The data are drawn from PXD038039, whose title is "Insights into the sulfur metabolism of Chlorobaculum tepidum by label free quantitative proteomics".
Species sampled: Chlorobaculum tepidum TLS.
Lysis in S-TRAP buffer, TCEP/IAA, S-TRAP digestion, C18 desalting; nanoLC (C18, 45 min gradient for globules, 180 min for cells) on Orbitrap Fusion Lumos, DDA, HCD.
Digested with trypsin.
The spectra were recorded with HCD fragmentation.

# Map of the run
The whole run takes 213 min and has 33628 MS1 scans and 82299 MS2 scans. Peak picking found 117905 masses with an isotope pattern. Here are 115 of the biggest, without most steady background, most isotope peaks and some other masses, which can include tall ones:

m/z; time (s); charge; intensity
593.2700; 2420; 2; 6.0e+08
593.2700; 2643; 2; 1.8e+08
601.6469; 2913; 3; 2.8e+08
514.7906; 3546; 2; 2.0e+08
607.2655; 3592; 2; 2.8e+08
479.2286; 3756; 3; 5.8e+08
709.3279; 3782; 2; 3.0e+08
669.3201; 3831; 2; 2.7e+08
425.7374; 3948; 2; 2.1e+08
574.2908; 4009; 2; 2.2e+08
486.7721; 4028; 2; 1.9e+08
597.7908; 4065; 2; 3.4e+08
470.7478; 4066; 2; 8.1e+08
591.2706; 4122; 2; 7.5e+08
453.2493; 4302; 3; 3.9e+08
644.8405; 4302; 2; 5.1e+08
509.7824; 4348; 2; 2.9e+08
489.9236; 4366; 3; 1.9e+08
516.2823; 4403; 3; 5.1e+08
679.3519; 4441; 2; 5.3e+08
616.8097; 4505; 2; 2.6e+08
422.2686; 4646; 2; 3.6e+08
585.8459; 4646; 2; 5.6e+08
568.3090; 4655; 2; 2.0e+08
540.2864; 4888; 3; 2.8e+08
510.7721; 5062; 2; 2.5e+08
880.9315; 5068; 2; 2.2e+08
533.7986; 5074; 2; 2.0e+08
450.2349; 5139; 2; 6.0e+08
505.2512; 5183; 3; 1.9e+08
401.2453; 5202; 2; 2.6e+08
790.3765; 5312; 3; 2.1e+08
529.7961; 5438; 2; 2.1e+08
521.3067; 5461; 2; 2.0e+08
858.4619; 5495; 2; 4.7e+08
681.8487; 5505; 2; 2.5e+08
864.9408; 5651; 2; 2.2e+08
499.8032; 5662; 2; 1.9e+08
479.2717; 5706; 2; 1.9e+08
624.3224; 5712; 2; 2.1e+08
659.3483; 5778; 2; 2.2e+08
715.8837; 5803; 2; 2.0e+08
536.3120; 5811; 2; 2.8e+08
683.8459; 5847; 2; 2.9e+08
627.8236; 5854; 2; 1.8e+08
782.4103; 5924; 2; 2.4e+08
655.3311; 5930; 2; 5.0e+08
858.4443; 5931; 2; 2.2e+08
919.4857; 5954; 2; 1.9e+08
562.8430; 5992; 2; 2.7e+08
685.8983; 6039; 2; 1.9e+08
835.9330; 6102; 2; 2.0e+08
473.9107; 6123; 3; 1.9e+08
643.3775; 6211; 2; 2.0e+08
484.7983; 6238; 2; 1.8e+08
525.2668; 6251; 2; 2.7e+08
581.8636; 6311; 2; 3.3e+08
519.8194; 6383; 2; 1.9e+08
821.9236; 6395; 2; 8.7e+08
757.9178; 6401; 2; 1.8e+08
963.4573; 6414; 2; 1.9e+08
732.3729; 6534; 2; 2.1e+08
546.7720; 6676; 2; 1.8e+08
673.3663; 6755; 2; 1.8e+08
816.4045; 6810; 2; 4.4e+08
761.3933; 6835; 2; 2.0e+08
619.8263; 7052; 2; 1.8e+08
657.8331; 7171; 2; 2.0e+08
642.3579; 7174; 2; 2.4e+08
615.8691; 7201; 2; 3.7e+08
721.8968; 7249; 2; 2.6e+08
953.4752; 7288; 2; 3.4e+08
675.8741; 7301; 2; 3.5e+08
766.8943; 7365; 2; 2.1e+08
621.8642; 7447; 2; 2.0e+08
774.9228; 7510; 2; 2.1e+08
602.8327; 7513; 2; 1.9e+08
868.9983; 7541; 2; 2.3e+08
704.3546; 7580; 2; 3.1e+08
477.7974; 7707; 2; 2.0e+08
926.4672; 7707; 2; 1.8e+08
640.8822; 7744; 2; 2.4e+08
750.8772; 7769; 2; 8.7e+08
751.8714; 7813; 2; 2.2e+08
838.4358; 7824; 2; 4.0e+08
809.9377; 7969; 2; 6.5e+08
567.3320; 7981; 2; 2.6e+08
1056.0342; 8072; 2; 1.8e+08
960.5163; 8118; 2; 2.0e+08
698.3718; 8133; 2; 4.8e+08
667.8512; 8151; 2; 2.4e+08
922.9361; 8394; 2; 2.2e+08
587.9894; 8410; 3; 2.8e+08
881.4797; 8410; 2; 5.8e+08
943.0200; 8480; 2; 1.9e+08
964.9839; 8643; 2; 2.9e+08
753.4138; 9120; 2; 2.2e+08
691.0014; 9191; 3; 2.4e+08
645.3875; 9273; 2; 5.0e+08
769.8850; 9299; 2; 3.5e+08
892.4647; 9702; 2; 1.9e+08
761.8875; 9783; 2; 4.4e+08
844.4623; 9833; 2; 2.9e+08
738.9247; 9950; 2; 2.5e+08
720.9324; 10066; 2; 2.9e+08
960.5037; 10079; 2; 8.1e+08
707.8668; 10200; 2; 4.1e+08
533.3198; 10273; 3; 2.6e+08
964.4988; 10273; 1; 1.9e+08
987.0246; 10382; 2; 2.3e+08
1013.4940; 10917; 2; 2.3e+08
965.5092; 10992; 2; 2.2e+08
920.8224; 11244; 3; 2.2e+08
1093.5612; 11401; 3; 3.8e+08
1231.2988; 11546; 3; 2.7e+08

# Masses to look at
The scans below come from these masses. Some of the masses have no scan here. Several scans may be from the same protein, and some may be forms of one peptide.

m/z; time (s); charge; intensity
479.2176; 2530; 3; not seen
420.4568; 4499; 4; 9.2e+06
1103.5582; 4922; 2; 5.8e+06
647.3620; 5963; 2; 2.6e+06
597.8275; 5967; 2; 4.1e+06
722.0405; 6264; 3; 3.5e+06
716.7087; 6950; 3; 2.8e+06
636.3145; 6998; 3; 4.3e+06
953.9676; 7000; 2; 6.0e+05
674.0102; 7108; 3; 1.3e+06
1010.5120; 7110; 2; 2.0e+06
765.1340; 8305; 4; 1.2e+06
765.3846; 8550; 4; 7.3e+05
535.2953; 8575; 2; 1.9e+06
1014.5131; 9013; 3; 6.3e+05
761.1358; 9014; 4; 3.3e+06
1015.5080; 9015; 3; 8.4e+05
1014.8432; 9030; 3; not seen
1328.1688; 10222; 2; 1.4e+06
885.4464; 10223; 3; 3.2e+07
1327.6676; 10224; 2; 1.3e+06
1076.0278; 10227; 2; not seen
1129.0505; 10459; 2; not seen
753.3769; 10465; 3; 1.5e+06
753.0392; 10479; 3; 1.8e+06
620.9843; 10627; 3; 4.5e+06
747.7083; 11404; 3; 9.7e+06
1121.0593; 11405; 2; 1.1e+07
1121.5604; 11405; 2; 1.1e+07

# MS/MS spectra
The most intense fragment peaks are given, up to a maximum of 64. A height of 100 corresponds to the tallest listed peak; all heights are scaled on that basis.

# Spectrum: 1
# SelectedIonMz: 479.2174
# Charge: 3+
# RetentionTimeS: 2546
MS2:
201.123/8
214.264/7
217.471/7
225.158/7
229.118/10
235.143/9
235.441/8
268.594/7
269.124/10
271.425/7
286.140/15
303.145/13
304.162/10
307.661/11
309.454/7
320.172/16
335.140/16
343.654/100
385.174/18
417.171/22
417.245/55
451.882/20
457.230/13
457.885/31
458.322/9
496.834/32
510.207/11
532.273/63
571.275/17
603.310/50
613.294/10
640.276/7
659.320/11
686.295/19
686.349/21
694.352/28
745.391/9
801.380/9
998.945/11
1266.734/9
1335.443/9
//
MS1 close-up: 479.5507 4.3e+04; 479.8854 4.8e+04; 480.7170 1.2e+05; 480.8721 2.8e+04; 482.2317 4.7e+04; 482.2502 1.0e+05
Candidates, best first: {"YRHNDM[Oxidation]ADLER": 0.99}
Protein: 8-amino-7-oxononanoate synthase (bioF-1, Q8KB43)
Peak annotations: 229.118 is b3(2+); 286.140 is b4(2+); 303.145 is b2-NH3; 304.162 is y2; 320.172 is b2; 335.140 is b5-NH3(2+); 343.654 is b5(2+); 417.171 is b6(2+); 417.245 is y3; 457.230 is b3; 457.885 is prec-CH4SO(3+); 510.207 is b8(2+); 532.273 is y4; 571.275 is b4; 603.310 is y5; 686.295 is b5; 686.349 is y6-CH4SO

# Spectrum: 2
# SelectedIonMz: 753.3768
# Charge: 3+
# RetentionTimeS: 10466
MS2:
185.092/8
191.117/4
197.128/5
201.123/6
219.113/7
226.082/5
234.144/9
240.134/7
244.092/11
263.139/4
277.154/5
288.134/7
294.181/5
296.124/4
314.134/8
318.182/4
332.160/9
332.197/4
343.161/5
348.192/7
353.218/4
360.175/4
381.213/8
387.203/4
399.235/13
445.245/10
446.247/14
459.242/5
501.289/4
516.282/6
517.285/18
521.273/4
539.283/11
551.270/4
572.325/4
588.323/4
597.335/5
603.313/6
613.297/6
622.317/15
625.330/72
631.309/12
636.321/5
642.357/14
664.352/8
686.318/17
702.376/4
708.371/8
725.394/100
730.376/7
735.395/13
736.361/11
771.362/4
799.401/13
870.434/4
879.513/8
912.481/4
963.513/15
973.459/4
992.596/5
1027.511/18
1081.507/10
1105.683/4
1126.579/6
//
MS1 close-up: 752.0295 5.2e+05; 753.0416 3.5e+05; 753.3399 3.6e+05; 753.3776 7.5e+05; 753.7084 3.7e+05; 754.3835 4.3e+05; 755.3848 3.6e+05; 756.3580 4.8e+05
Candidates, best first: {"GTPSEFGLVNEVDLIM[Oxidation]GTFSK selected as M+1": 0.90}
Protein: 8-amino-7-oxononanoate synthase (bioF-1, Q8KB43)
Peak annotations: 234.144 is y2; 343.161 is b4; 381.213 is y3; 521.273 is y5-H2O; 539.283 is y5; 622.317 is y6-CH4SO; 686.318 is y6; 771.362 is b8-H2O; 799.401 is y7; 870.434 is b9-H2O; 912.481 is y8; 963.513 is y9-CH4SO; 1027.511 is y9; 1126.579 is y10

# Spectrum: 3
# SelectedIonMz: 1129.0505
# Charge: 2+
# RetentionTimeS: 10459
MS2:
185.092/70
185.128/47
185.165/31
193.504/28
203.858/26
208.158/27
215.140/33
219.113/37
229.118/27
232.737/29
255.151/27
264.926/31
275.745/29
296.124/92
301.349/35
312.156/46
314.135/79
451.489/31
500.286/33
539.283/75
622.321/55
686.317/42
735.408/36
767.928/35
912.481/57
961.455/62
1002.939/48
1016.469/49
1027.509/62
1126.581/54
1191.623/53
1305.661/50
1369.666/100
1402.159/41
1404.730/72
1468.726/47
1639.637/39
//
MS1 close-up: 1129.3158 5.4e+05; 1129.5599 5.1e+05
Candidates, best first: {"GTPSEFGLVNEVDLIM[Oxidation]GTFSK": 0.90}
Protein: 8-amino-7-oxononanoate synthase (bioF-1, Q8KB43)
Peak annotations: 296.124 is PSE-H2O internal; 314.135 is PSE internal; 539.283 is y5; 622.321 is y6-CH4SO; 686.317 is y6; 912.481 is y8; 1027.509 is y9; 1126.581 is y10; 1191.623 is y11-CH4SO; 1305.661 is y12-CH4SO; 1369.666 is y12; 1404.730 is y13-CH4SO; 1468.726 is y13

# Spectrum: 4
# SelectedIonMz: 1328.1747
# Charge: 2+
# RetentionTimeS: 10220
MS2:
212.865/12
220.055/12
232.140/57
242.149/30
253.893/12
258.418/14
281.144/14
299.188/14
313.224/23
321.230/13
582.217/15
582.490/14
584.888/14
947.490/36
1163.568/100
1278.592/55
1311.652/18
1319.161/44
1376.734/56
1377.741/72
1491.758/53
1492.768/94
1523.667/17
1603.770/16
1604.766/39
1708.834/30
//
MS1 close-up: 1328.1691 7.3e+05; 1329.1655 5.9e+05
Candidates, best first: {"ALGVYPFFRPIDDSEGPVVSFEGR selected as M+1": 0.90}
Protein: 8-amino-7-oxononanoate synthase (bioF-1, Q8KB43)
Peak annotations: 232.140 is y2; 242.149 is b3; 947.490 is y9; 1163.568 is y11; 1278.592 is y12; 1319.161 is prec-NH3(2+); 1376.734 is b12; 1377.741 is b12 13C; 1491.758 is b13; 1492.768 is b13 13C; 1603.770 is y15; 1604.766 is y15 13C

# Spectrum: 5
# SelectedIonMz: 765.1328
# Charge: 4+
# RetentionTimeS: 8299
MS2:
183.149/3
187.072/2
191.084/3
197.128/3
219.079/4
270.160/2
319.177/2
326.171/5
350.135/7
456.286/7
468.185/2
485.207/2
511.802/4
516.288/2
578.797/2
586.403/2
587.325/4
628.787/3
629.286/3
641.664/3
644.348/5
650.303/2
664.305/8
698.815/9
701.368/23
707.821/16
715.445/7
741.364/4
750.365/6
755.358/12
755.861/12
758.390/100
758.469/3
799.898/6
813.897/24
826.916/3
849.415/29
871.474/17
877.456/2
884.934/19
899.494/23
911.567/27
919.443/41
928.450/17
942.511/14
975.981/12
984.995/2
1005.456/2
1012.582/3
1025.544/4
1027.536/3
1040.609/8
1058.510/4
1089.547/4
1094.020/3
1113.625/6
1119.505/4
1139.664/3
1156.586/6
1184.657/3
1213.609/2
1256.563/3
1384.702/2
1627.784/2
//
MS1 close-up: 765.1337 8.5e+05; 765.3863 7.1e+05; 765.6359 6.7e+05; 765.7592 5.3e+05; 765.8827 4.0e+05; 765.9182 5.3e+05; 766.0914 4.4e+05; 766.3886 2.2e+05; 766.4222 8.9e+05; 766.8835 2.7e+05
Candidates, best first: {"GEYVVADRDNHASLVAASIM[Oxidation]AIGGGANQVR": 0.99}
Protein: 8-amino-7-oxononanoate synthase (bioF-1, Q8KB43)
Peak annotations: 187.072 is b2; 191.084 is M[Oxidation]A-CO internal; 219.079 is M[Oxidation]A internal; 350.135 is b3; 516.288 is y4; 587.325 is y5; 628.787 is b11(2+); 629.286 is b11(2+) 13C; 644.348 is y6; 664.305 is b12(2+); 698.815 is b13-H2O(2+); 701.368 is y7; 707.821 is b13(2+); 741.364 is y8-NH3; 755.358 is b14-H2O(2+); 755.861 is b14-H2O(2+) 13C; 758.390 is y8; 813.897 is b15(2+); 849.415 is b16(2+); 871.474 is y9; 884.934 is b17(2+); 919.443 is b18-H2O(2+); 928.450 is b18(2+); 942.511 is y10; 975.981 is b19-H2O(2+); 984.995 is b19(2+); 1005.456 is b9; 1025.544 is y11-CH4SO; 1058.510 is b20(2+); 1089.547 is y11; 1094.020 is b21(2+); 1119.505 is b10; 1256.563 is b11

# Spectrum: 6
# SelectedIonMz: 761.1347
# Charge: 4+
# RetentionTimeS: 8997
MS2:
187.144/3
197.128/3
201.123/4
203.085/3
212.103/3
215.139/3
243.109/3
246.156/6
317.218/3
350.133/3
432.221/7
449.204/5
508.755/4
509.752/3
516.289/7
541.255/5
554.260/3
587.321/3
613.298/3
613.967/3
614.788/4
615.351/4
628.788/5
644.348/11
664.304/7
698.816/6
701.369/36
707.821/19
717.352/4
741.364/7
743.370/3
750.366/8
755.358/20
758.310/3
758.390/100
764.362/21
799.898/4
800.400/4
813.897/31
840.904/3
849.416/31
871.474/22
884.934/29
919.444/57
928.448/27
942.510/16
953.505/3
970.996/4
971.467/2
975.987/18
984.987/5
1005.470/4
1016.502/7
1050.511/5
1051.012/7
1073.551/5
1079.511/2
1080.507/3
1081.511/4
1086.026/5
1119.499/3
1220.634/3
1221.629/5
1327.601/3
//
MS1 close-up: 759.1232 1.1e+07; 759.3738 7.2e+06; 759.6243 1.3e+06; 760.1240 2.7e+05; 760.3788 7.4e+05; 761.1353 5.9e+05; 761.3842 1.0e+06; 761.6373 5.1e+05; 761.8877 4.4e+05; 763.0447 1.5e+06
Compared with scan 5, the neutral mass is about 15.99 Da lighter. Recurring here: that scan's b19(2+), y4, y5, y6, y7, y8, y9 and y10. Shifted by that mass, divided by the ion's charge: scan 5's b20(2+) to 1050.511, b21(2+) to 1086.026, y11 to 1073.551.
Candidates, best first: {"GEYVVADRDNHASLVAASIMAIGGGANQVR": 0.99}
Protein: 8-amino-7-oxononanoate synthase (bioF-1, Q8KB43)
Peak annotations: 201.123 is SL internal; 203.085 is MA internal; 243.109 is NQ internal; 350.133 is b3; 449.204 is b4; 516.289 is y4; 587.321 is y5; 628.788 is b11(2+); 644.348 is y6; 664.304 is b12(2+); 698.816 is b13-H2O(2+); 701.369 is y7; 707.821 is b13(2+); 741.364 is y8-NH3; 755.358 is b14-H2O(2+); 758.390 is y8; 764.362 is b14(2+); 813.897 is b15(2+); 840.904 is b16-NH3(2+); 849.416 is b16(2+); 871.474 is y9; 884.934 is b17(2+); 919.444 is b18-H2O(2+); 928.448 is b18(2+); 942.510 is y10; 953.505 is y20-NH3(2+); 975.987 is b19-H2O(2+); 984.987 is b19(2+); 1005.470 is b9; 1050.511 is b20(2+); 1051.012 is b20(2+) 13C; 1073.551 is y11; 1086.026 is b21(2+); 1119.499 is b10; 1327.601 is b12

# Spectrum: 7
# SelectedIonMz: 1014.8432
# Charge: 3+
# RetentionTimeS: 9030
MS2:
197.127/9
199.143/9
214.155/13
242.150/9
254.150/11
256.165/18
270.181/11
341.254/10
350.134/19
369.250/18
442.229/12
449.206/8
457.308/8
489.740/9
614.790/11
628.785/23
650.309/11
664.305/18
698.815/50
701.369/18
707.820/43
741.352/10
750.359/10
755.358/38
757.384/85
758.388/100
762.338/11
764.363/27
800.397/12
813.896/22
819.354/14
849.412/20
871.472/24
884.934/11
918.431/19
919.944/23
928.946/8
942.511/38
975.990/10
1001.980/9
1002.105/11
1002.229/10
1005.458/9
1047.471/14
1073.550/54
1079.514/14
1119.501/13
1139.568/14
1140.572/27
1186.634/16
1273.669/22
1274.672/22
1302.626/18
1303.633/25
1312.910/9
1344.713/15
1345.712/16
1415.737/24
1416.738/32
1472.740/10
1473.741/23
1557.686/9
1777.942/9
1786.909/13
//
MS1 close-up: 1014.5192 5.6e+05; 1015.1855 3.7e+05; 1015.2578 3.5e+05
Candidates, best first: {"GEYVVADRDNHASLVAASIMAIGGGANQVR selected as M+1": 0.99}
Protein: 8-amino-7-oxononanoate synthase (bioF-1, Q8KB43)
Peak annotations: 199.143 is VV internal; 242.150 is VAA internal; 270.181 is VVA internal; 350.134 is b3; 449.206 is b4; 628.785 is b11(2+); 664.305 is b12(2+); 698.815 is b13-H2O(2+); 701.369 is y7; 707.820 is b13(2+); 755.358 is b14-H2O(2+); 758.388 is y8; 764.363 is b14(2+); 813.896 is b15(2+); 849.412 is b16(2+); 871.472 is y9; 884.934 is b17(2+); 919.944 is b18-NH3(2+); 942.511 is y10; 975.990 is b19-H2O(2+); 1005.458 is b9; 1073.550 is y11; 1119.501 is b10; 1186.634 is y12; 1273.669 is y13; 1274.672 is y13 13C; 1344.713 is y14; 1345.712 is y14 13C; 1415.737 is y15; 1416.738 is y15 13C

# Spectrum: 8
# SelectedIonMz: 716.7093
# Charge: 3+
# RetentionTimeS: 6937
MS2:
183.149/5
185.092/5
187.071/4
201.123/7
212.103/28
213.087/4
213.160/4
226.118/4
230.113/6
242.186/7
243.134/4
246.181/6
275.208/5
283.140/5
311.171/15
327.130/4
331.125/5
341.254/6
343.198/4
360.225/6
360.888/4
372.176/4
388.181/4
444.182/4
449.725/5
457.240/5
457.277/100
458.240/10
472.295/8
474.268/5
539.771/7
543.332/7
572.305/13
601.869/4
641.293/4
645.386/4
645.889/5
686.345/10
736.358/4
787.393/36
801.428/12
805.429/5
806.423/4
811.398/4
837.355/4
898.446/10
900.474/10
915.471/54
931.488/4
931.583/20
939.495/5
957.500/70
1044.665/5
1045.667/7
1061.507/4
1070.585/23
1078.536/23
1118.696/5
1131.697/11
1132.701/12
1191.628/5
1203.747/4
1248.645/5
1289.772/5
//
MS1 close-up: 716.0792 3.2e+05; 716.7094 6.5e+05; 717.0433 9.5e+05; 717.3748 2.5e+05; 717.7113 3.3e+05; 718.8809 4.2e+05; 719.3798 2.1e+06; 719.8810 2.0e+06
Candidates, best first: {"KLVMAGSNNYLGLTNDPNVK": 0.99}
Protein: 8-amino-7-oxononanoate synthase (bioF-1, Q8KB43)
Peak annotations: 185.092 is DP-CO internal; 212.103 is PN internal; 213.087 is DP internal; 213.160 is LV internal; 242.186 is b2; 246.181 is y2; 311.171 is PNV internal; 327.130 is NDP internal; 331.125 is TND internal; 341.254 is b3; 343.198 is y3-NH3; 360.225 is y3; 449.725 is b9-NH3(2+); 457.277 is y4; 458.240 is b9(2+); 472.295 is b4; 539.771 is b10(2+); 543.332 is b5; 572.305 is y5; 686.345 is y6; 787.393 is y7; 801.428 is b8; 898.446 is b9-NH3; 900.474 is y8; 915.471 is b9; 939.495 is y9-H2O; 957.500 is y9; 1061.507 is b10-NH3; 1070.585 is y10; 1078.536 is b10; 1191.628 is b11; 1248.645 is b12

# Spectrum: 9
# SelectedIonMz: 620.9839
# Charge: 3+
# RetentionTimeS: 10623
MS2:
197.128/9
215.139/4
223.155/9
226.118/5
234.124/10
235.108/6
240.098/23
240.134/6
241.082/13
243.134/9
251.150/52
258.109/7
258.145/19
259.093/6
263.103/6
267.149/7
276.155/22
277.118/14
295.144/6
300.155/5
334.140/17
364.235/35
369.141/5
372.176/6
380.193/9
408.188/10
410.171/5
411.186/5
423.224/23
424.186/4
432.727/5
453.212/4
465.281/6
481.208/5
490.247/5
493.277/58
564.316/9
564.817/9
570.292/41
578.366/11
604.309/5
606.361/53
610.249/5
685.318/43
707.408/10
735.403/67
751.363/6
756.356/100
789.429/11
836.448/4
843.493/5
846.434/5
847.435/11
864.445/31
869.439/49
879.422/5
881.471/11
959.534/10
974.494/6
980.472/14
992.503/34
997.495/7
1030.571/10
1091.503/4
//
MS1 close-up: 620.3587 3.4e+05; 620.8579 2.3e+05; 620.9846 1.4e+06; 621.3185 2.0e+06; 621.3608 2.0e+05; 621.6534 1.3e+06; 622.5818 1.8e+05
Candidates, best first: {"LHIELEEQLADFFEK": 0.99}
Protein: 8-amino-7-oxononanoate synthase (bioF-1, Q8KB43)
Peak annotations: 215.139 is IE-CO internal; 223.155 is a2; 235.108 is DF-CO internal; 240.098 is EQ-H2O internal; 241.082 is EE-H2O internal; 243.134 is IE internal; 251.150 is b2; 258.109 is EQ internal; 258.145 is y2-H2O; 259.093 is EE internal; 263.103 is DF internal; 267.149 is FF-CO internal; 276.155 is y2; 277.118 is FE internal; 295.144 is FF internal; 300.155 is LAD internal; 334.140 is ADF internal; 364.235 is b3; 372.176 is ELE internal; 380.193 is HIE internal; 410.171 is DFF internal; 423.224 is y3; 424.186 is FFE internal; 432.727 is b7(2+); 465.281 is a4; 481.208 is ADFF internal; 490.247 is y8-H2O(2+); 493.277 is b4; 570.292 is y4; 578.366 is a5; 606.361 is b5; 685.318 is y5; 707.408 is a6; 735.403 is b6; 756.356 is y6; 836.448 is a7; 846.434 is b7-H2O; 864.445 is b7; 869.439 is y7; 974.494 is b8-H2O; 980.472 is y8-NH3; 992.503 is b8; 997.495 is y8

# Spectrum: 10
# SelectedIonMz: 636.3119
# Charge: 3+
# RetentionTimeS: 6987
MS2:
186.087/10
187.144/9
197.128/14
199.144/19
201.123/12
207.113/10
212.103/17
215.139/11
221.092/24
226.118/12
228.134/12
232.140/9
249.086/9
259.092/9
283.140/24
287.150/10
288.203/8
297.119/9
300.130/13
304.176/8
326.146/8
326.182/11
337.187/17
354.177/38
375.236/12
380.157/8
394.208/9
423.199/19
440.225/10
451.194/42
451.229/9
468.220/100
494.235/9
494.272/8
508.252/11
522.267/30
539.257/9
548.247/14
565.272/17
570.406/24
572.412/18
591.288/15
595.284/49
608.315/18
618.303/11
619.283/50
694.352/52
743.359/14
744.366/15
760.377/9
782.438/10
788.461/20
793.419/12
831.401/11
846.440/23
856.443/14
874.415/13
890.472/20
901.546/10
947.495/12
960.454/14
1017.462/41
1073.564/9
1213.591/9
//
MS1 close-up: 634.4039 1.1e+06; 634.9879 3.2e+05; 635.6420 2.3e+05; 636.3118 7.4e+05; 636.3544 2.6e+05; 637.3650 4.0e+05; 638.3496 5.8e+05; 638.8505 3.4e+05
Candidates, best first: {"FRPIDDSEGPVVSFEGR": 0.99}
Protein: 8-amino-7-oxononanoate synthase (bioF-1, Q8KB43)
Peak annotations: 232.140 is y2; 287.150 is b2-NH3; 304.176 is b2; 508.252 is y4; 595.284 is y5; 694.352 is y6; 744.366 is b6; 793.419 is y7; 831.401 is b7; 890.472 is y8; 947.495 is y9; 1017.462 is b9; 1213.591 is b11

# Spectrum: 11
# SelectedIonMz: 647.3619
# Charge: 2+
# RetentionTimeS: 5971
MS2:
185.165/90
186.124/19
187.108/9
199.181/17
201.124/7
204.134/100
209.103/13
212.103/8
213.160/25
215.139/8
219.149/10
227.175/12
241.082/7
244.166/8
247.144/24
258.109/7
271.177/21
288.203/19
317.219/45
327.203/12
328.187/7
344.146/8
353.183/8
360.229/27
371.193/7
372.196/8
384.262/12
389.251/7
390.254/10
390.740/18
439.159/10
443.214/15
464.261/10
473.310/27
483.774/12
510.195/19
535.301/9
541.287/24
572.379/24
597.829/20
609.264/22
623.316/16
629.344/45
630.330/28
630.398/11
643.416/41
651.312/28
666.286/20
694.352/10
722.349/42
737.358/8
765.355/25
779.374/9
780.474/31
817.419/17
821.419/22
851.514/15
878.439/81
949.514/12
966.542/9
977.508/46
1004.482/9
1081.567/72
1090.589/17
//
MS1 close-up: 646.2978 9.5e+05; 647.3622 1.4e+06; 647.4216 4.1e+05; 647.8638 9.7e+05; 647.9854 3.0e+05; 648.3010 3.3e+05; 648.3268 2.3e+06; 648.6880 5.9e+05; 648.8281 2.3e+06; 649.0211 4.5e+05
Candidates, best first: {"VIDDAHAVGVIGK": 0.99}
Protein: 8-amino-7-oxononanoate synthase (bioF-1, Q8KB43)
Peak annotations: 185.165 is a2; 186.124 is y2-H2O; 187.108 is y2-NH3; 204.134 is y2; 209.103 is AH internal; 213.160 is b2; 317.219 is y3; 327.203 is AVGV internal; 328.187 is b3; 344.146 is IDD internal; 390.740 is y8(2+); 439.159 is DDAH internal; 443.214 is b4; 473.310 is y5; 483.774 is y10(2+); 541.287 is y11(2+); 572.379 is y6; 597.829 is y12(2+); 623.316 is a6; 643.416 is y7; 651.312 is b6; 694.352 is a7; 722.349 is b7; 780.474 is y8; 821.419 is b8; 851.514 is y9; 878.439 is b9; 949.514 is y10-NH3; 966.542 is y10; 977.508 is b10; 1081.567 is y11; 1090.589 is b11

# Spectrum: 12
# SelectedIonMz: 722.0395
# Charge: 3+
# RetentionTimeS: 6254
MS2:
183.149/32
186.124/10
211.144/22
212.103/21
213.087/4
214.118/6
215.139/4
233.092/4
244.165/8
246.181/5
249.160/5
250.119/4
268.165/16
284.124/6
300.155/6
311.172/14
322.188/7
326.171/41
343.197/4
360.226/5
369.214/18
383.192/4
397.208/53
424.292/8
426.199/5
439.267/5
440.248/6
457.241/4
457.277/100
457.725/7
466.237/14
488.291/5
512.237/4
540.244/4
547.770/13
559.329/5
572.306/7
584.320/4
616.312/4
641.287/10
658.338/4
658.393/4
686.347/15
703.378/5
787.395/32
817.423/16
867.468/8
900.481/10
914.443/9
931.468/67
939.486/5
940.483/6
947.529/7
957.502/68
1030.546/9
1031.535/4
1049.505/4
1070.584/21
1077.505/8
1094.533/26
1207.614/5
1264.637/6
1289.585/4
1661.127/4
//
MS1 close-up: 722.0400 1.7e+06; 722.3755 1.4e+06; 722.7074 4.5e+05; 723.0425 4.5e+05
Relative to scan 8, the neutral mass is about 15.99 Da heavier. Recurring here: scan 8's y3, y4, y5, y6, y7, y8, y9 and y10. Moved by the same mass, divided by the ion's charge: scan 8's b4 to 488.291, b5 to 559.329, b8 to 817.423, b9 to 931.468, b9(2+) to 466.237.
Candidates, best first: {"KLVM[Oxidation]AGSNNYLGLTNDPNVK": 0.99}
Protein: 8-amino-7-oxononanoate synthase (bioF-1, Q8KB43)
Peak annotations: 186.124 is NV-CO internal; 212.103 is PN internal; 213.087 is DP internal; 214.118 is NV internal; 215.139 is LT internal; 246.181 is y2; 311.172 is PNV internal; 343.197 is y3-NH3; 360.226 is y3; 424.292 is b4-CH4SO; 426.199 is DPNV internal; 439.267 is y4-H2O; 440.248 is y4-NH3; 457.277 is y4; 457.725 is b9-NH3(2+); 466.237 is b9(2+); 488.291 is b4; 547.770 is b10(2+); 559.329 is b5; 572.306 is y5; 686.347 is y6; 703.378 is b7; 787.395 is y7; 817.423 is b8; 867.468 is b9-CH4SO; 900.481 is y8; 914.443 is b9-NH3; 931.468 is b9; 939.486 is y9-H2O; 940.483 is y9-NH3; 957.502 is y9; 1070.584 is y10; 1077.505 is b10-NH3; 1094.533 is b10; 1207.614 is b11; 1264.637 is b12

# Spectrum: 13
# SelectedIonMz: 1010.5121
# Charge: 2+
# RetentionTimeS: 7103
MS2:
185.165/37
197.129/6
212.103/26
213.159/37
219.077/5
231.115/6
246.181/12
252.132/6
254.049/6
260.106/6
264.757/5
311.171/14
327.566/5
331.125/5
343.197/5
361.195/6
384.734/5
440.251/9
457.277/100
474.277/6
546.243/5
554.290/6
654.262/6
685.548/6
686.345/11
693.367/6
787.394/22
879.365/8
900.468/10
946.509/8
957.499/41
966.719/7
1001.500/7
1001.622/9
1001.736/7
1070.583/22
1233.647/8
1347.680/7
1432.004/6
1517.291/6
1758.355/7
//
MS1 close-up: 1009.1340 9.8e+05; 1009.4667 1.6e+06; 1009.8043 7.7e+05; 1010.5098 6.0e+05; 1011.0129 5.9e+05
Relative to scan 8, this peptide measures about 128.10 Da lighter. The peaks in common include that scan's y2, y4, y6, y7, y8, y9 and y10. Moved by the same mass: scan 8's b3 to 213.159 (b2 here).
Candidates, best first: {"LVMAGSNNYLGLTNDPNVK": 0.99}
Protein: 8-amino-7-oxononanoate synthase (bioF-1, Q8KB43)
Peak annotations: 185.165 is a2; 212.103 is PN internal; 213.159 is b2; 231.115 is VM internal; 246.181 is y2; 260.106 is MAG internal; 311.171 is PNV internal; 331.125 is TND internal; 343.197 is y3-NH3; 440.251 is y4-NH3; 457.277 is y4; 554.290 is y5-H2O; 686.345 is y6; 787.394 is y7; 900.468 is y8; 957.499 is y9; 1001.500 is prec-H2O(2+); 1070.583 is y10; 1347.680 is y12

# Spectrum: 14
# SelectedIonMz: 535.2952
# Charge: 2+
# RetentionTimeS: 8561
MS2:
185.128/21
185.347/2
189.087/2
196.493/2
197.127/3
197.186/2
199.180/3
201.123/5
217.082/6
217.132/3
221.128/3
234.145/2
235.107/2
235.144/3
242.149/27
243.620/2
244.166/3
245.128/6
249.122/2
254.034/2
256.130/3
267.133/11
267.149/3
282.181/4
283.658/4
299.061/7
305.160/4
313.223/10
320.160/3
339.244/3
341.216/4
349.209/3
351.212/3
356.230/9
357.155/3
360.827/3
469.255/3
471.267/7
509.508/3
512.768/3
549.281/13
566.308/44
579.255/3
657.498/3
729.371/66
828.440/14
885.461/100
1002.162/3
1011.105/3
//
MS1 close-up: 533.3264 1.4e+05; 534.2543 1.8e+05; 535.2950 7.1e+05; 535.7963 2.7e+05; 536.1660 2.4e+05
Candidates, best first: {"ALGVYPFFR": 0.99}
Protein: 8-amino-7-oxononanoate synthase (bioF-1, Q8KB43)
Peak annotations: 185.128 is b2; 217.132 is PF-CO internal; 242.149 is b3; 245.128 is PF internal; 283.658 is y4(2+); 305.160 is y2-NH3; 313.223 is a4; 320.160 is GVY internal; 341.216 is b4; 469.255 is y3; 549.281 is y4-NH3; 566.308 is y4; 729.371 is y5; 828.440 is y6; 885.461 is y7

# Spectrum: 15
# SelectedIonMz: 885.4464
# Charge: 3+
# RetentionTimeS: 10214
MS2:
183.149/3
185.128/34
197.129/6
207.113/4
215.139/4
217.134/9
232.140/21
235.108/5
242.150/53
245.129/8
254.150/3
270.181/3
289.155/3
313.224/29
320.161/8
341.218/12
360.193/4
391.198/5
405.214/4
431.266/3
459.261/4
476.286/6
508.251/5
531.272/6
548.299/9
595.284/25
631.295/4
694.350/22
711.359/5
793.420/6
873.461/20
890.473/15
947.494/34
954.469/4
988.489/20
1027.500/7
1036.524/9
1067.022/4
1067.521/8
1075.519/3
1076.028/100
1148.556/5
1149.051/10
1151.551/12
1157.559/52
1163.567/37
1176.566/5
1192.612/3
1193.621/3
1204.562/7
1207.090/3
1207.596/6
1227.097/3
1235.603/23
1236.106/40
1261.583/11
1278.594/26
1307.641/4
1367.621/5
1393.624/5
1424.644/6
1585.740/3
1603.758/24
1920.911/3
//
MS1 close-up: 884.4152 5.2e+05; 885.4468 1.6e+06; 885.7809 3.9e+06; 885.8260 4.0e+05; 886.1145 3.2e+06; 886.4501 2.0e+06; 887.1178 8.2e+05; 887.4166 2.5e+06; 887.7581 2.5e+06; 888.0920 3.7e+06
Against scan 10, the neutral mass is about 747.40 Da heavier. The peaks in common include scan 10's y2, y4, y5, y6, y7, y8 and y9.
Candidates, best first: {"ALGVYPFFRPIDDSEGPVVSFEGR": 0.99}
Protein: 8-amino-7-oxononanoate synthase (bioF-1, Q8KB43)
Peak annotations: 185.128 is b2; 197.129 is PV internal; 207.113 is SF-CO internal; 217.134 is PF-CO internal; 232.140 is y2; 235.108 is SF internal; 242.150 is b3; 245.129 is PF internal; 254.150 is GPV internal; 270.181 is LGV internal; 313.224 is a4; 320.161 is GVY internal; 341.218 is b4; 360.193 is VYP internal; 508.251 is y4; 548.299 is PFFR internal; 595.284 is y5; 694.350 is y6; 793.420 is y7; 890.473 is y8; 947.494 is y9; 1027.500 is y18(2+); 1067.022 is y19-H2O(2+); 1067.521 is y19-NH3(2+); 1076.028 is y19(2+); 1148.556 is y20-H2O(2+); 1149.051 is y20-NH3(2+); 1157.559 is y20(2+); 1163.567 is y11; 1207.090 is y21(2+); 1207.596 is y21(2+) 13C; 1227.097 is y22-NH3(2+); 1235.603 is y22(2+); 1236.106 is y22(2+) 13C; 1278.594 is y12; 1393.624 is y13; 1585.740 is y15-H2O; 1603.758 is y15

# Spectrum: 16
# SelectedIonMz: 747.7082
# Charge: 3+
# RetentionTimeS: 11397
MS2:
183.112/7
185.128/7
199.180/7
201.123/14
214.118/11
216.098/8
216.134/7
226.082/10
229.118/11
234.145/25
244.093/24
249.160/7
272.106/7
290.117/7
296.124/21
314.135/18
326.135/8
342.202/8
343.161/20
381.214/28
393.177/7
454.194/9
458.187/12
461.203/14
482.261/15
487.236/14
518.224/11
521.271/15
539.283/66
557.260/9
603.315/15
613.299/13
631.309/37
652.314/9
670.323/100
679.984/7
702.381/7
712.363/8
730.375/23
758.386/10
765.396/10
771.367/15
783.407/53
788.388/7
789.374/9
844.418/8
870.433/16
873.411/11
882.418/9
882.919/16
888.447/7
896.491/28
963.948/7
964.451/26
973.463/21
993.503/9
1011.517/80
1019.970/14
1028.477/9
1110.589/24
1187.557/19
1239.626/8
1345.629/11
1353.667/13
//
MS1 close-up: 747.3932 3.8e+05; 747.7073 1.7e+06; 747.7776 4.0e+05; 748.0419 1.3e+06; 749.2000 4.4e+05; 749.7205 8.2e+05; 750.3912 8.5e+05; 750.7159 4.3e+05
Against scan 3, the neutral mass is about 15.98 Da lighter. The peaks in common include that scan's y5. Shifted by that mass: scan 3's y6 to 670.323, y8 to 896.491, y9 to 1011.517, y10 to 1110.589, y12 to 1353.667.
Candidates, best first: {"GTPSEFGLVNEVDLIMGTFSK": 0.99}
Protein: 8-amino-7-oxononanoate synthase (bioF-1, Q8KB43)
Peak annotations: 201.123 is EV-CO internal; 214.118 is VN internal; 216.098 is NE-CO internal; 216.134 is y2-H2O; 226.082 is NE-H2O internal; 229.118 is EV internal; 234.145 is y2; 244.093 is NE internal; 272.106 is MGT-H2O internal; 290.117 is MGT internal; 296.124 is PSE-H2O internal; 314.135 is PSE internal; 342.202 is DLI internal; 343.161 is b4; 381.214 is y3; 393.177 is GTFS internal; 454.194 is b5-H2O; 458.187 is NEVD internal; 461.203 is PSEF internal; 482.261 is y4; 518.224 is PSEFG internal; 521.271 is y5-H2O; 539.283 is y5; 631.309 is PSEFGL internal; 652.314 is y6-H2O; 670.323 is y6; 765.396 is y7-H2O; 771.367 is b8-H2O; 783.407 is y7; 789.374 is b8; 870.433 is b9-H2O; 888.447 is b9; 896.491 is y8; 993.503 is y18(2+); 1011.517 is y9; 1110.589 is y10; 1239.626 is y11; 1345.629 is b13; 1353.667 is y12

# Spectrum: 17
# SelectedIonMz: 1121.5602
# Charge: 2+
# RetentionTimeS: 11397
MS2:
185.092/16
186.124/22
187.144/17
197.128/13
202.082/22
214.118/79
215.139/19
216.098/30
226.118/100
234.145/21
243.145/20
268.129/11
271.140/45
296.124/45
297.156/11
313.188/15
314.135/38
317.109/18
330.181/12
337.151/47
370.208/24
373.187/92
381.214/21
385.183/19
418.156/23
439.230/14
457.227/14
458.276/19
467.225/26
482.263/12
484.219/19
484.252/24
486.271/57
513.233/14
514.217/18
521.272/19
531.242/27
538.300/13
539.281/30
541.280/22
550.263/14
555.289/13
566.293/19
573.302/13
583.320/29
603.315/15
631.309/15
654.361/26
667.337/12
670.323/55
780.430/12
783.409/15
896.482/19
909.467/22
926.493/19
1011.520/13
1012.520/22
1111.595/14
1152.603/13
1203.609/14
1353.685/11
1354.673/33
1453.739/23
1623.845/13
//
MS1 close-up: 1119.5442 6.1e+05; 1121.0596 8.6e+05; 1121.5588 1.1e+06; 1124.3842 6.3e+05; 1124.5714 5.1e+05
Candidates, best first: {"GTPSEFGLVN[Deamidated]EVDLIMGTFSK": 0.45, "GTPSEFGLVNEVDLIMGTFSK selected as M+1": 0.45}
Protein: 8-amino-7-oxononanoate synthase (bioF-1, Q8KB43)
Peak annotations, taking the likeliest candidate: 234.145 is y2; 381.214 is y3; 482.263 is y4; 521.272 is y5-H2O; 539.281 is y5; 670.323 is y6; 783.409 is y7; 896.482 is y8; 1011.520 is y9; 1354.673 is y12; 1453.739 is y13; 1623.845 is y15

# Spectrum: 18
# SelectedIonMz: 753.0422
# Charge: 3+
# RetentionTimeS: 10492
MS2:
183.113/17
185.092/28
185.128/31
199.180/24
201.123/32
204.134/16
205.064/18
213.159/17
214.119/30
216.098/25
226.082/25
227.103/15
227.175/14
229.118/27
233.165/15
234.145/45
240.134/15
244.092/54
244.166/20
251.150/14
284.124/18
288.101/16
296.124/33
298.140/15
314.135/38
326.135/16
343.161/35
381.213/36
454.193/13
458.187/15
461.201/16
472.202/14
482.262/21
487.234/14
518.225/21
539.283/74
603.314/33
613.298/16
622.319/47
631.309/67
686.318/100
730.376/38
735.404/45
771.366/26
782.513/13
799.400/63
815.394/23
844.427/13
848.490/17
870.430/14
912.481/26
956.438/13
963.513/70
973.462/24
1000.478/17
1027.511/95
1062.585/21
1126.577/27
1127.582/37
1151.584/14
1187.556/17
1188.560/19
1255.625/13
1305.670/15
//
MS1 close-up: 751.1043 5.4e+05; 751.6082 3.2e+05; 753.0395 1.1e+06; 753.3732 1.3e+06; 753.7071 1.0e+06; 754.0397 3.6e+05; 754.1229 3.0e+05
The same neutral mass as scan 3, at another charge. Shared peaks include scan 3's y5, y6, y8, y9 and y10.
Candidates, best first: {"GTPSEFGLVNEVDLIM[Oxidation]GTFSK": 0.99}
Protein: 8-amino-7-oxononanoate synthase (bioF-1, Q8KB43)
Peak annotations: 234.145 is y2; 296.124 is PSE-H2O internal; 314.135 is PSE internal; 343.161 is b4; 381.213 is y3; 454.193 is b5-H2O; 458.187 is NEVD internal; 461.201 is PSEF internal; 472.202 is b5; 482.262 is y4; 518.225 is PSEFG internal; 539.283 is y5; 622.319 is y6-CH4SO; 631.309 is PSEFGL internal; 686.318 is y6; 735.404 is y7-CH4SO; 771.366 is b8-H2O; 799.400 is y7; 848.490 is y8-CH4SO; 870.430 is b9-H2O; 912.481 is y8; 963.513 is y9-CH4SO; 1027.511 is y9; 1062.585 is y10-CH4SO; 1126.577 is y10; 1127.582 is y10 13C; 1255.625 is y11; 1305.670 is y12-CH4SO

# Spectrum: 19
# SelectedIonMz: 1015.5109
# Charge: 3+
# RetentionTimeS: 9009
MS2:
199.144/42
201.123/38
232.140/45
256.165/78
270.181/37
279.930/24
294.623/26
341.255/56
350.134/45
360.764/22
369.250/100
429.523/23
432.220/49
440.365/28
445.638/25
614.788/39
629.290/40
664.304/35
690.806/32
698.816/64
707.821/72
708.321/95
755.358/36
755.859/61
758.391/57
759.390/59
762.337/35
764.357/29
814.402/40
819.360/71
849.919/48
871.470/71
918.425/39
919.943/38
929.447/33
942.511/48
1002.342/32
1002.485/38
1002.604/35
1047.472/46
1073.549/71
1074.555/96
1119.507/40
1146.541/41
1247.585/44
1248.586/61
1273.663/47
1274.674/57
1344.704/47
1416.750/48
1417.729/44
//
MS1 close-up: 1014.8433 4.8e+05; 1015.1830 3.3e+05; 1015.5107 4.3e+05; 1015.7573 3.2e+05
Candidates, best first: {"GEYVVADRDNHASLVAASIMAIGGGANQVR selected as M+3": 0.90}
Protein: 8-amino-7-oxononanoate synthase (bioF-1, Q8KB43)
Peak annotations: 270.181 is VVA internal; 350.134 is b3; 664.304 is b12(2+); 698.816 is b13-H2O(2+); 707.821 is b13(2+); 708.321 is b13(2+) 13C; 755.358 is b14-H2O(2+); 755.859 is b14-NH3(2+); 758.391 is y8; 759.390 is y8 13C; 764.357 is b14(2+); 871.470 is y9; 919.943 is b18-NH3(2+); 942.511 is y10; 1073.549 is y11; 1074.555 is y11 13C; 1119.507 is b10; 1273.663 is y13; 1274.674 is y13 13C; 1344.704 is y14

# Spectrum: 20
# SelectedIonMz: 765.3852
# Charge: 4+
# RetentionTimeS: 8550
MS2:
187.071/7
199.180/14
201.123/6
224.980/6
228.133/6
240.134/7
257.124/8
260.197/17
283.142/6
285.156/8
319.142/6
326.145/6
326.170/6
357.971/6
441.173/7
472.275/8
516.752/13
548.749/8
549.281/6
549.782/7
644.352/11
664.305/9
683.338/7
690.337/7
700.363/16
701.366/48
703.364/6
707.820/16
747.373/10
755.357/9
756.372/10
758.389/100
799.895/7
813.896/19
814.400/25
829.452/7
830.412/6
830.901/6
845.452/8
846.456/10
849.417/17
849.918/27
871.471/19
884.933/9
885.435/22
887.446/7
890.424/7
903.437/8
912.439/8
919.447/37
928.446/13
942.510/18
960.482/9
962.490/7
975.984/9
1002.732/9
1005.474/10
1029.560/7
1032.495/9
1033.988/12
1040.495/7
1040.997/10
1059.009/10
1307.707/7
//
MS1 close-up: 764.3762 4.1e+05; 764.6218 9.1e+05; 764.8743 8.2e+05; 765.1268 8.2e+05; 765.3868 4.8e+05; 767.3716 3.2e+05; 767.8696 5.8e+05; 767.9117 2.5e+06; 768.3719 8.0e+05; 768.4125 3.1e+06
Candidates, best first: {"GEYVVADRDNHASLVAASIM[Oxidation]AIGGGANQVR selected as M+1": 0.90}
Protein: 8-amino-7-oxononanoate synthase (bioF-1, Q8KB43)
Peak annotations: 187.071 is b2; 201.123 is SL internal; 228.133 is QV internal; 285.156 is IGGG internal; 644.352 is y6; 664.305 is b12(2+); 701.366 is y7; 707.820 is b13(2+); 755.357 is b14-H2O(2+); 758.389 is y8; 813.896 is b15(2+); 814.400 is b15(2+) 13C; 849.417 is b16(2+); 849.918 is b16(2+) 13C; 871.471 is y9; 884.933 is b17(2+); 885.435 is b17(2+) 13C; 890.424 is b8; 919.447 is b18-H2O(2+); 928.446 is b18(2+); 942.510 is y10; 975.984 is b19-H2O(2+); 1005.474 is b9

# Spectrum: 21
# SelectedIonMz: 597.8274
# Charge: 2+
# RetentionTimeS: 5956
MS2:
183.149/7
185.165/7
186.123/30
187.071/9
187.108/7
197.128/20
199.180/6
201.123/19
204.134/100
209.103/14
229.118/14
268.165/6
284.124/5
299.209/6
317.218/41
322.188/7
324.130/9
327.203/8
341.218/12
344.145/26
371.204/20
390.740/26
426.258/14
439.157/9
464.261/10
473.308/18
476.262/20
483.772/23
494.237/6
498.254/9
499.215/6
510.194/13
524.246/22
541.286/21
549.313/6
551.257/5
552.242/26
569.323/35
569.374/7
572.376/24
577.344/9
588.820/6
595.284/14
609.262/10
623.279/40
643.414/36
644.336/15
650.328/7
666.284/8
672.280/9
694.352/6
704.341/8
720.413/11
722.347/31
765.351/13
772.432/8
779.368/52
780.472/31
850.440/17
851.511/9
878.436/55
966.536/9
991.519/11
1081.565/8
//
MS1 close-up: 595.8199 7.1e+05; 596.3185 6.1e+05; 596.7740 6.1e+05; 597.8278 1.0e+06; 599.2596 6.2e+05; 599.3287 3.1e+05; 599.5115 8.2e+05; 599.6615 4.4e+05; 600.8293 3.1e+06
Relative to scan 11, this peptide measures about 99.07 Da lighter. The peaks in common include scan 11's y7, y8, y8(2+), y9, y10, y10(2+), y11 and y11(2+). Shifted by that mass: scan 11's b3 to 229.118 (b2 here), b4 to 344.145 (b3 here), b6 to 552.242 (b5 here), b7 to 623.279 (b6 here), b8 to 722.347 (b7 here).
Candidates, best first: {"IDDAHAVGVIGK": 0.99}
Protein: 8-amino-7-oxononanoate synthase (bioF-1, Q8KB43)
Peak annotations: 186.123 is y2-H2O; 187.071 is DA internal; 187.108 is y2-NH3; 201.123 is a2; 204.134 is y2; 209.103 is AH internal; 229.118 is b2; 299.209 is y3-H2O; 317.218 is y3; 324.130 is DAH internal; 327.203 is AVGV internal; 344.145 is b3; 390.740 is y8(2+); 426.258 is y9(2+); 439.157 is DDAH internal; 473.308 is y5; 483.772 is y10(2+); 524.246 is a5; 541.286 is y11(2+); 552.242 is b5; 572.376 is y6; 588.820 is prec-H2O(2+); 595.284 is a6; 623.279 is b6; 643.414 is y7; 694.352 is a7; 704.341 is b7-H2O; 722.347 is b7; 779.368 is b8; 780.472 is y8; 850.440 is a9; 851.511 is y9; 878.436 is b9; 966.536 is y10; 991.519 is b10; 1081.565 is y11

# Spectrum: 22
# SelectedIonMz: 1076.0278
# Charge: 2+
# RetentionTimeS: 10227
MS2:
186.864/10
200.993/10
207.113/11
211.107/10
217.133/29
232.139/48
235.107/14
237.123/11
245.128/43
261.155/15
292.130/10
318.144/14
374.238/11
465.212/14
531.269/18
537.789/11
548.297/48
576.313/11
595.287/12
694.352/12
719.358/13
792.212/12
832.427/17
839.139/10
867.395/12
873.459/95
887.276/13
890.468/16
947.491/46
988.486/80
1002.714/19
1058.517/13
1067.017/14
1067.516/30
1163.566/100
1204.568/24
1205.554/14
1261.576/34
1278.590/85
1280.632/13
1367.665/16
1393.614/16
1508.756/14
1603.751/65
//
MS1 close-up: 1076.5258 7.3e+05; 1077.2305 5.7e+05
Relative to scan 10, the neutral mass is about 244.13 Da heavier. Shared peaks include that scan's y2, y5, y6, y8 and y9. Moved by the same mass: that scan's b2 to 548.297 (b4 here), b6 to 988.486 (b8 here), b9 to 1261.576 (b11 here).
Candidates, best first: {"PFFRPIDDSEGPVVSFEGR": 0.99}
Protein: 8-amino-7-oxononanoate synthase (bioF-1, Q8KB43)
Peak annotations: 207.113 is SF-CO internal; 217.133 is a2; 232.139 is y2; 235.107 is SF internal; 245.128 is b2; 531.269 is b4-NH3; 548.297 is b4; 595.287 is y5; 694.352 is y6; 873.459 is b7; 890.468 is y8; 947.491 is y9; 988.486 is b8; 1058.517 is y10-H2O; 1067.017 is prec-H2O(2+); 1067.516 is prec-NH3(2+); 1163.566 is y11; 1204.568 is b10; 1261.576 is b11; 1278.590 is y12; 1393.614 is y13; 1603.751 is y15

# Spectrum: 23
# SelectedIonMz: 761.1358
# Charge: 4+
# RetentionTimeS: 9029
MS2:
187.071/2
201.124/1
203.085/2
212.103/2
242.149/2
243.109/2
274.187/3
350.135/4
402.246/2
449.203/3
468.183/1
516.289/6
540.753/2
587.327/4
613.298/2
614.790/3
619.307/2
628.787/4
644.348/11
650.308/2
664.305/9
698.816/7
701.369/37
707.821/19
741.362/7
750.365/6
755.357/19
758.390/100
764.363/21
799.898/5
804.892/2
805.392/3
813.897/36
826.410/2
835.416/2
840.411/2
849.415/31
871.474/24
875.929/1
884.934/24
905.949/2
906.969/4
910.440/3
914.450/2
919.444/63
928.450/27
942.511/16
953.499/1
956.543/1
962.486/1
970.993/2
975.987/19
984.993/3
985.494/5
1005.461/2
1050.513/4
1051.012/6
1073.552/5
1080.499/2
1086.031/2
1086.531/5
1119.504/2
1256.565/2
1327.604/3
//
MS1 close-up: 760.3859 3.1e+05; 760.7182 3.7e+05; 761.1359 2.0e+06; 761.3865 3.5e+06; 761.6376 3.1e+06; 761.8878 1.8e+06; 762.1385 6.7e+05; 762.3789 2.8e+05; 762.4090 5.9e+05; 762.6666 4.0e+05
The same precursor as scan 6. Shared peaks include that scan's y4, y5, y6, y7, y8, y9, y10 and y11.
Candidates, best first: {"GEYVVADRDNHASLVAASIMAIGGGANQVR": 0.99}
Protein: 8-amino-7-oxononanoate synthase (bioF-1, Q8KB43)
Peak annotations: 187.071 is b2; 201.124 is SL internal; 203.085 is MA internal; 242.149 is VAA internal; 243.109 is NQ internal; 274.187 is y2; 350.135 is b3; 402.246 is y3; 449.203 is b4; 516.289 is y4; 587.327 is y5; 619.307 is b6; 628.787 is b11(2+); 644.348 is y6; 664.305 is b12(2+); 698.816 is b13-H2O(2+); 701.369 is y7; 707.821 is b13(2+); 741.362 is y8-NH3; 755.357 is b14-H2O(2+); 758.390 is y8; 764.363 is b14(2+); 804.892 is b15-H2O(2+); 805.392 is b15-H2O(2+) 13C; 813.897 is b15(2+); 840.411 is b16-H2O(2+); 849.415 is b16(2+); 871.474 is y9; 875.929 is b17-H2O(2+); 884.934 is b17(2+); 919.444 is b18-H2O(2+); 928.450 is b18(2+); 942.511 is y10; 953.499 is y20-NH3(2+); 975.987 is b19-H2O(2+); 984.993 is b19(2+); 985.494 is b19(2+) 13C; 1005.461 is b9; 1050.513 is b20(2+); 1051.012 is b20(2+) 13C; 1073.552 is y11; 1086.031 is b21(2+); 1086.531 is b21(2+) 13C; 1119.504 is b10; 1256.565 is b11; 1327.604 is b12

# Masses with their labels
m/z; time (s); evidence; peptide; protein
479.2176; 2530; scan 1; YRHNDM[Oxidation]ADLER; bioF-1
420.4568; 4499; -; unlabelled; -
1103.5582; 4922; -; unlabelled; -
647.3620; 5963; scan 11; VIDDAHAVGVIGK; bioF-1
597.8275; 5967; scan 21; IDDAHAVGVIGK; bioF-1
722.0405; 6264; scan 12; KLVM[Oxidation]AGSNNYLGLTNDPNVK; bioF-1
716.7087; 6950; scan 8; KLVMAGSNNYLGLTNDPNVK; bioF-1
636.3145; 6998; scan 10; FRPIDDSEGPVVSFEGR; bioF-1
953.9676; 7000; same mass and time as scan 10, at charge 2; FRPIDDSEGPVVSFEGR; bioF-1
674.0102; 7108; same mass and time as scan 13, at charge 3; LVMAGSNNYLGLTNDPNVK; bioF-1
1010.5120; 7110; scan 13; LVMAGSNNYLGLTNDPNVK; bioF-1
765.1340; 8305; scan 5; GEYVVADRDNHASLVAASIM[Oxidation]AIGGGANQVR; bioF-1
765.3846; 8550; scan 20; GEYVVADRDNHASLVAASIM[Oxidation]AIGGGANQVR selected as M+1; bioF-1
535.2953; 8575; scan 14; ALGVYPFFR; bioF-1
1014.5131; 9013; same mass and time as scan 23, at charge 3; GEYVVADRDNHASLVAASIMAIGGGANQVR; bioF-1
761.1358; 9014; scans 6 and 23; GEYVVADRDNHASLVAASIMAIGGGANQVR; bioF-1
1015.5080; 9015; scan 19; GEYVVADRDNHASLVAASIMAIGGGANQVR selected as M+3; bioF-1
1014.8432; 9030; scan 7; GEYVVADRDNHASLVAASIMAIGGGANQVR selected as M+1; bioF-1
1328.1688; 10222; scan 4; ALGVYPFFRPIDDSEGPVVSFEGR selected as M+1; bioF-1
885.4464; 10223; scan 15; ALGVYPFFRPIDDSEGPVVSFEGR; bioF-1
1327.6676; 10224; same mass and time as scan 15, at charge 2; ALGVYPFFRPIDDSEGPVVSFEGR; bioF-1
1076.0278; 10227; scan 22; PFFRPIDDSEGPVVSFEGR; bioF-1
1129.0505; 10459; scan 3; GTPSEFGLVNEVDLIM[Oxidation]GTFSK; bioF-1
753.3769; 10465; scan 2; GTPSEFGLVNEVDLIM[Oxidation]GTFSK selected as M+1; bioF-1
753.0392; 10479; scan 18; GTPSEFGLVNEVDLIM[Oxidation]GTFSK; bioF-1
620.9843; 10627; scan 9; LHIELEEQLADFFEK; bioF-1
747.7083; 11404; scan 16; GTPSEFGLVNEVDLIMGTFSK; bioF-1
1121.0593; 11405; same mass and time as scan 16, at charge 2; GTPSEFGLVNEVDLIMGTFSK; bioF-1
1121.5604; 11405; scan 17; GTPSEFGLVN[Deamidated]EVDLIMGTFSK (uncertain); bioF-1

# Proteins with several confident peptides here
- Scans 1, 2, 3, 4, 5, 6, 7, 8, 9, 10, 11, 12, 13, 14, 15, 16, 17, 18, 19, 20, 21, 22 and 23: 12 peptides of 8-amino-7-oxononanoate synthase (bioF-1, Q8KB43). These scans cover residues 34-77, 103-117, 141-181, 224-236 and 240-260 of its 412 residues.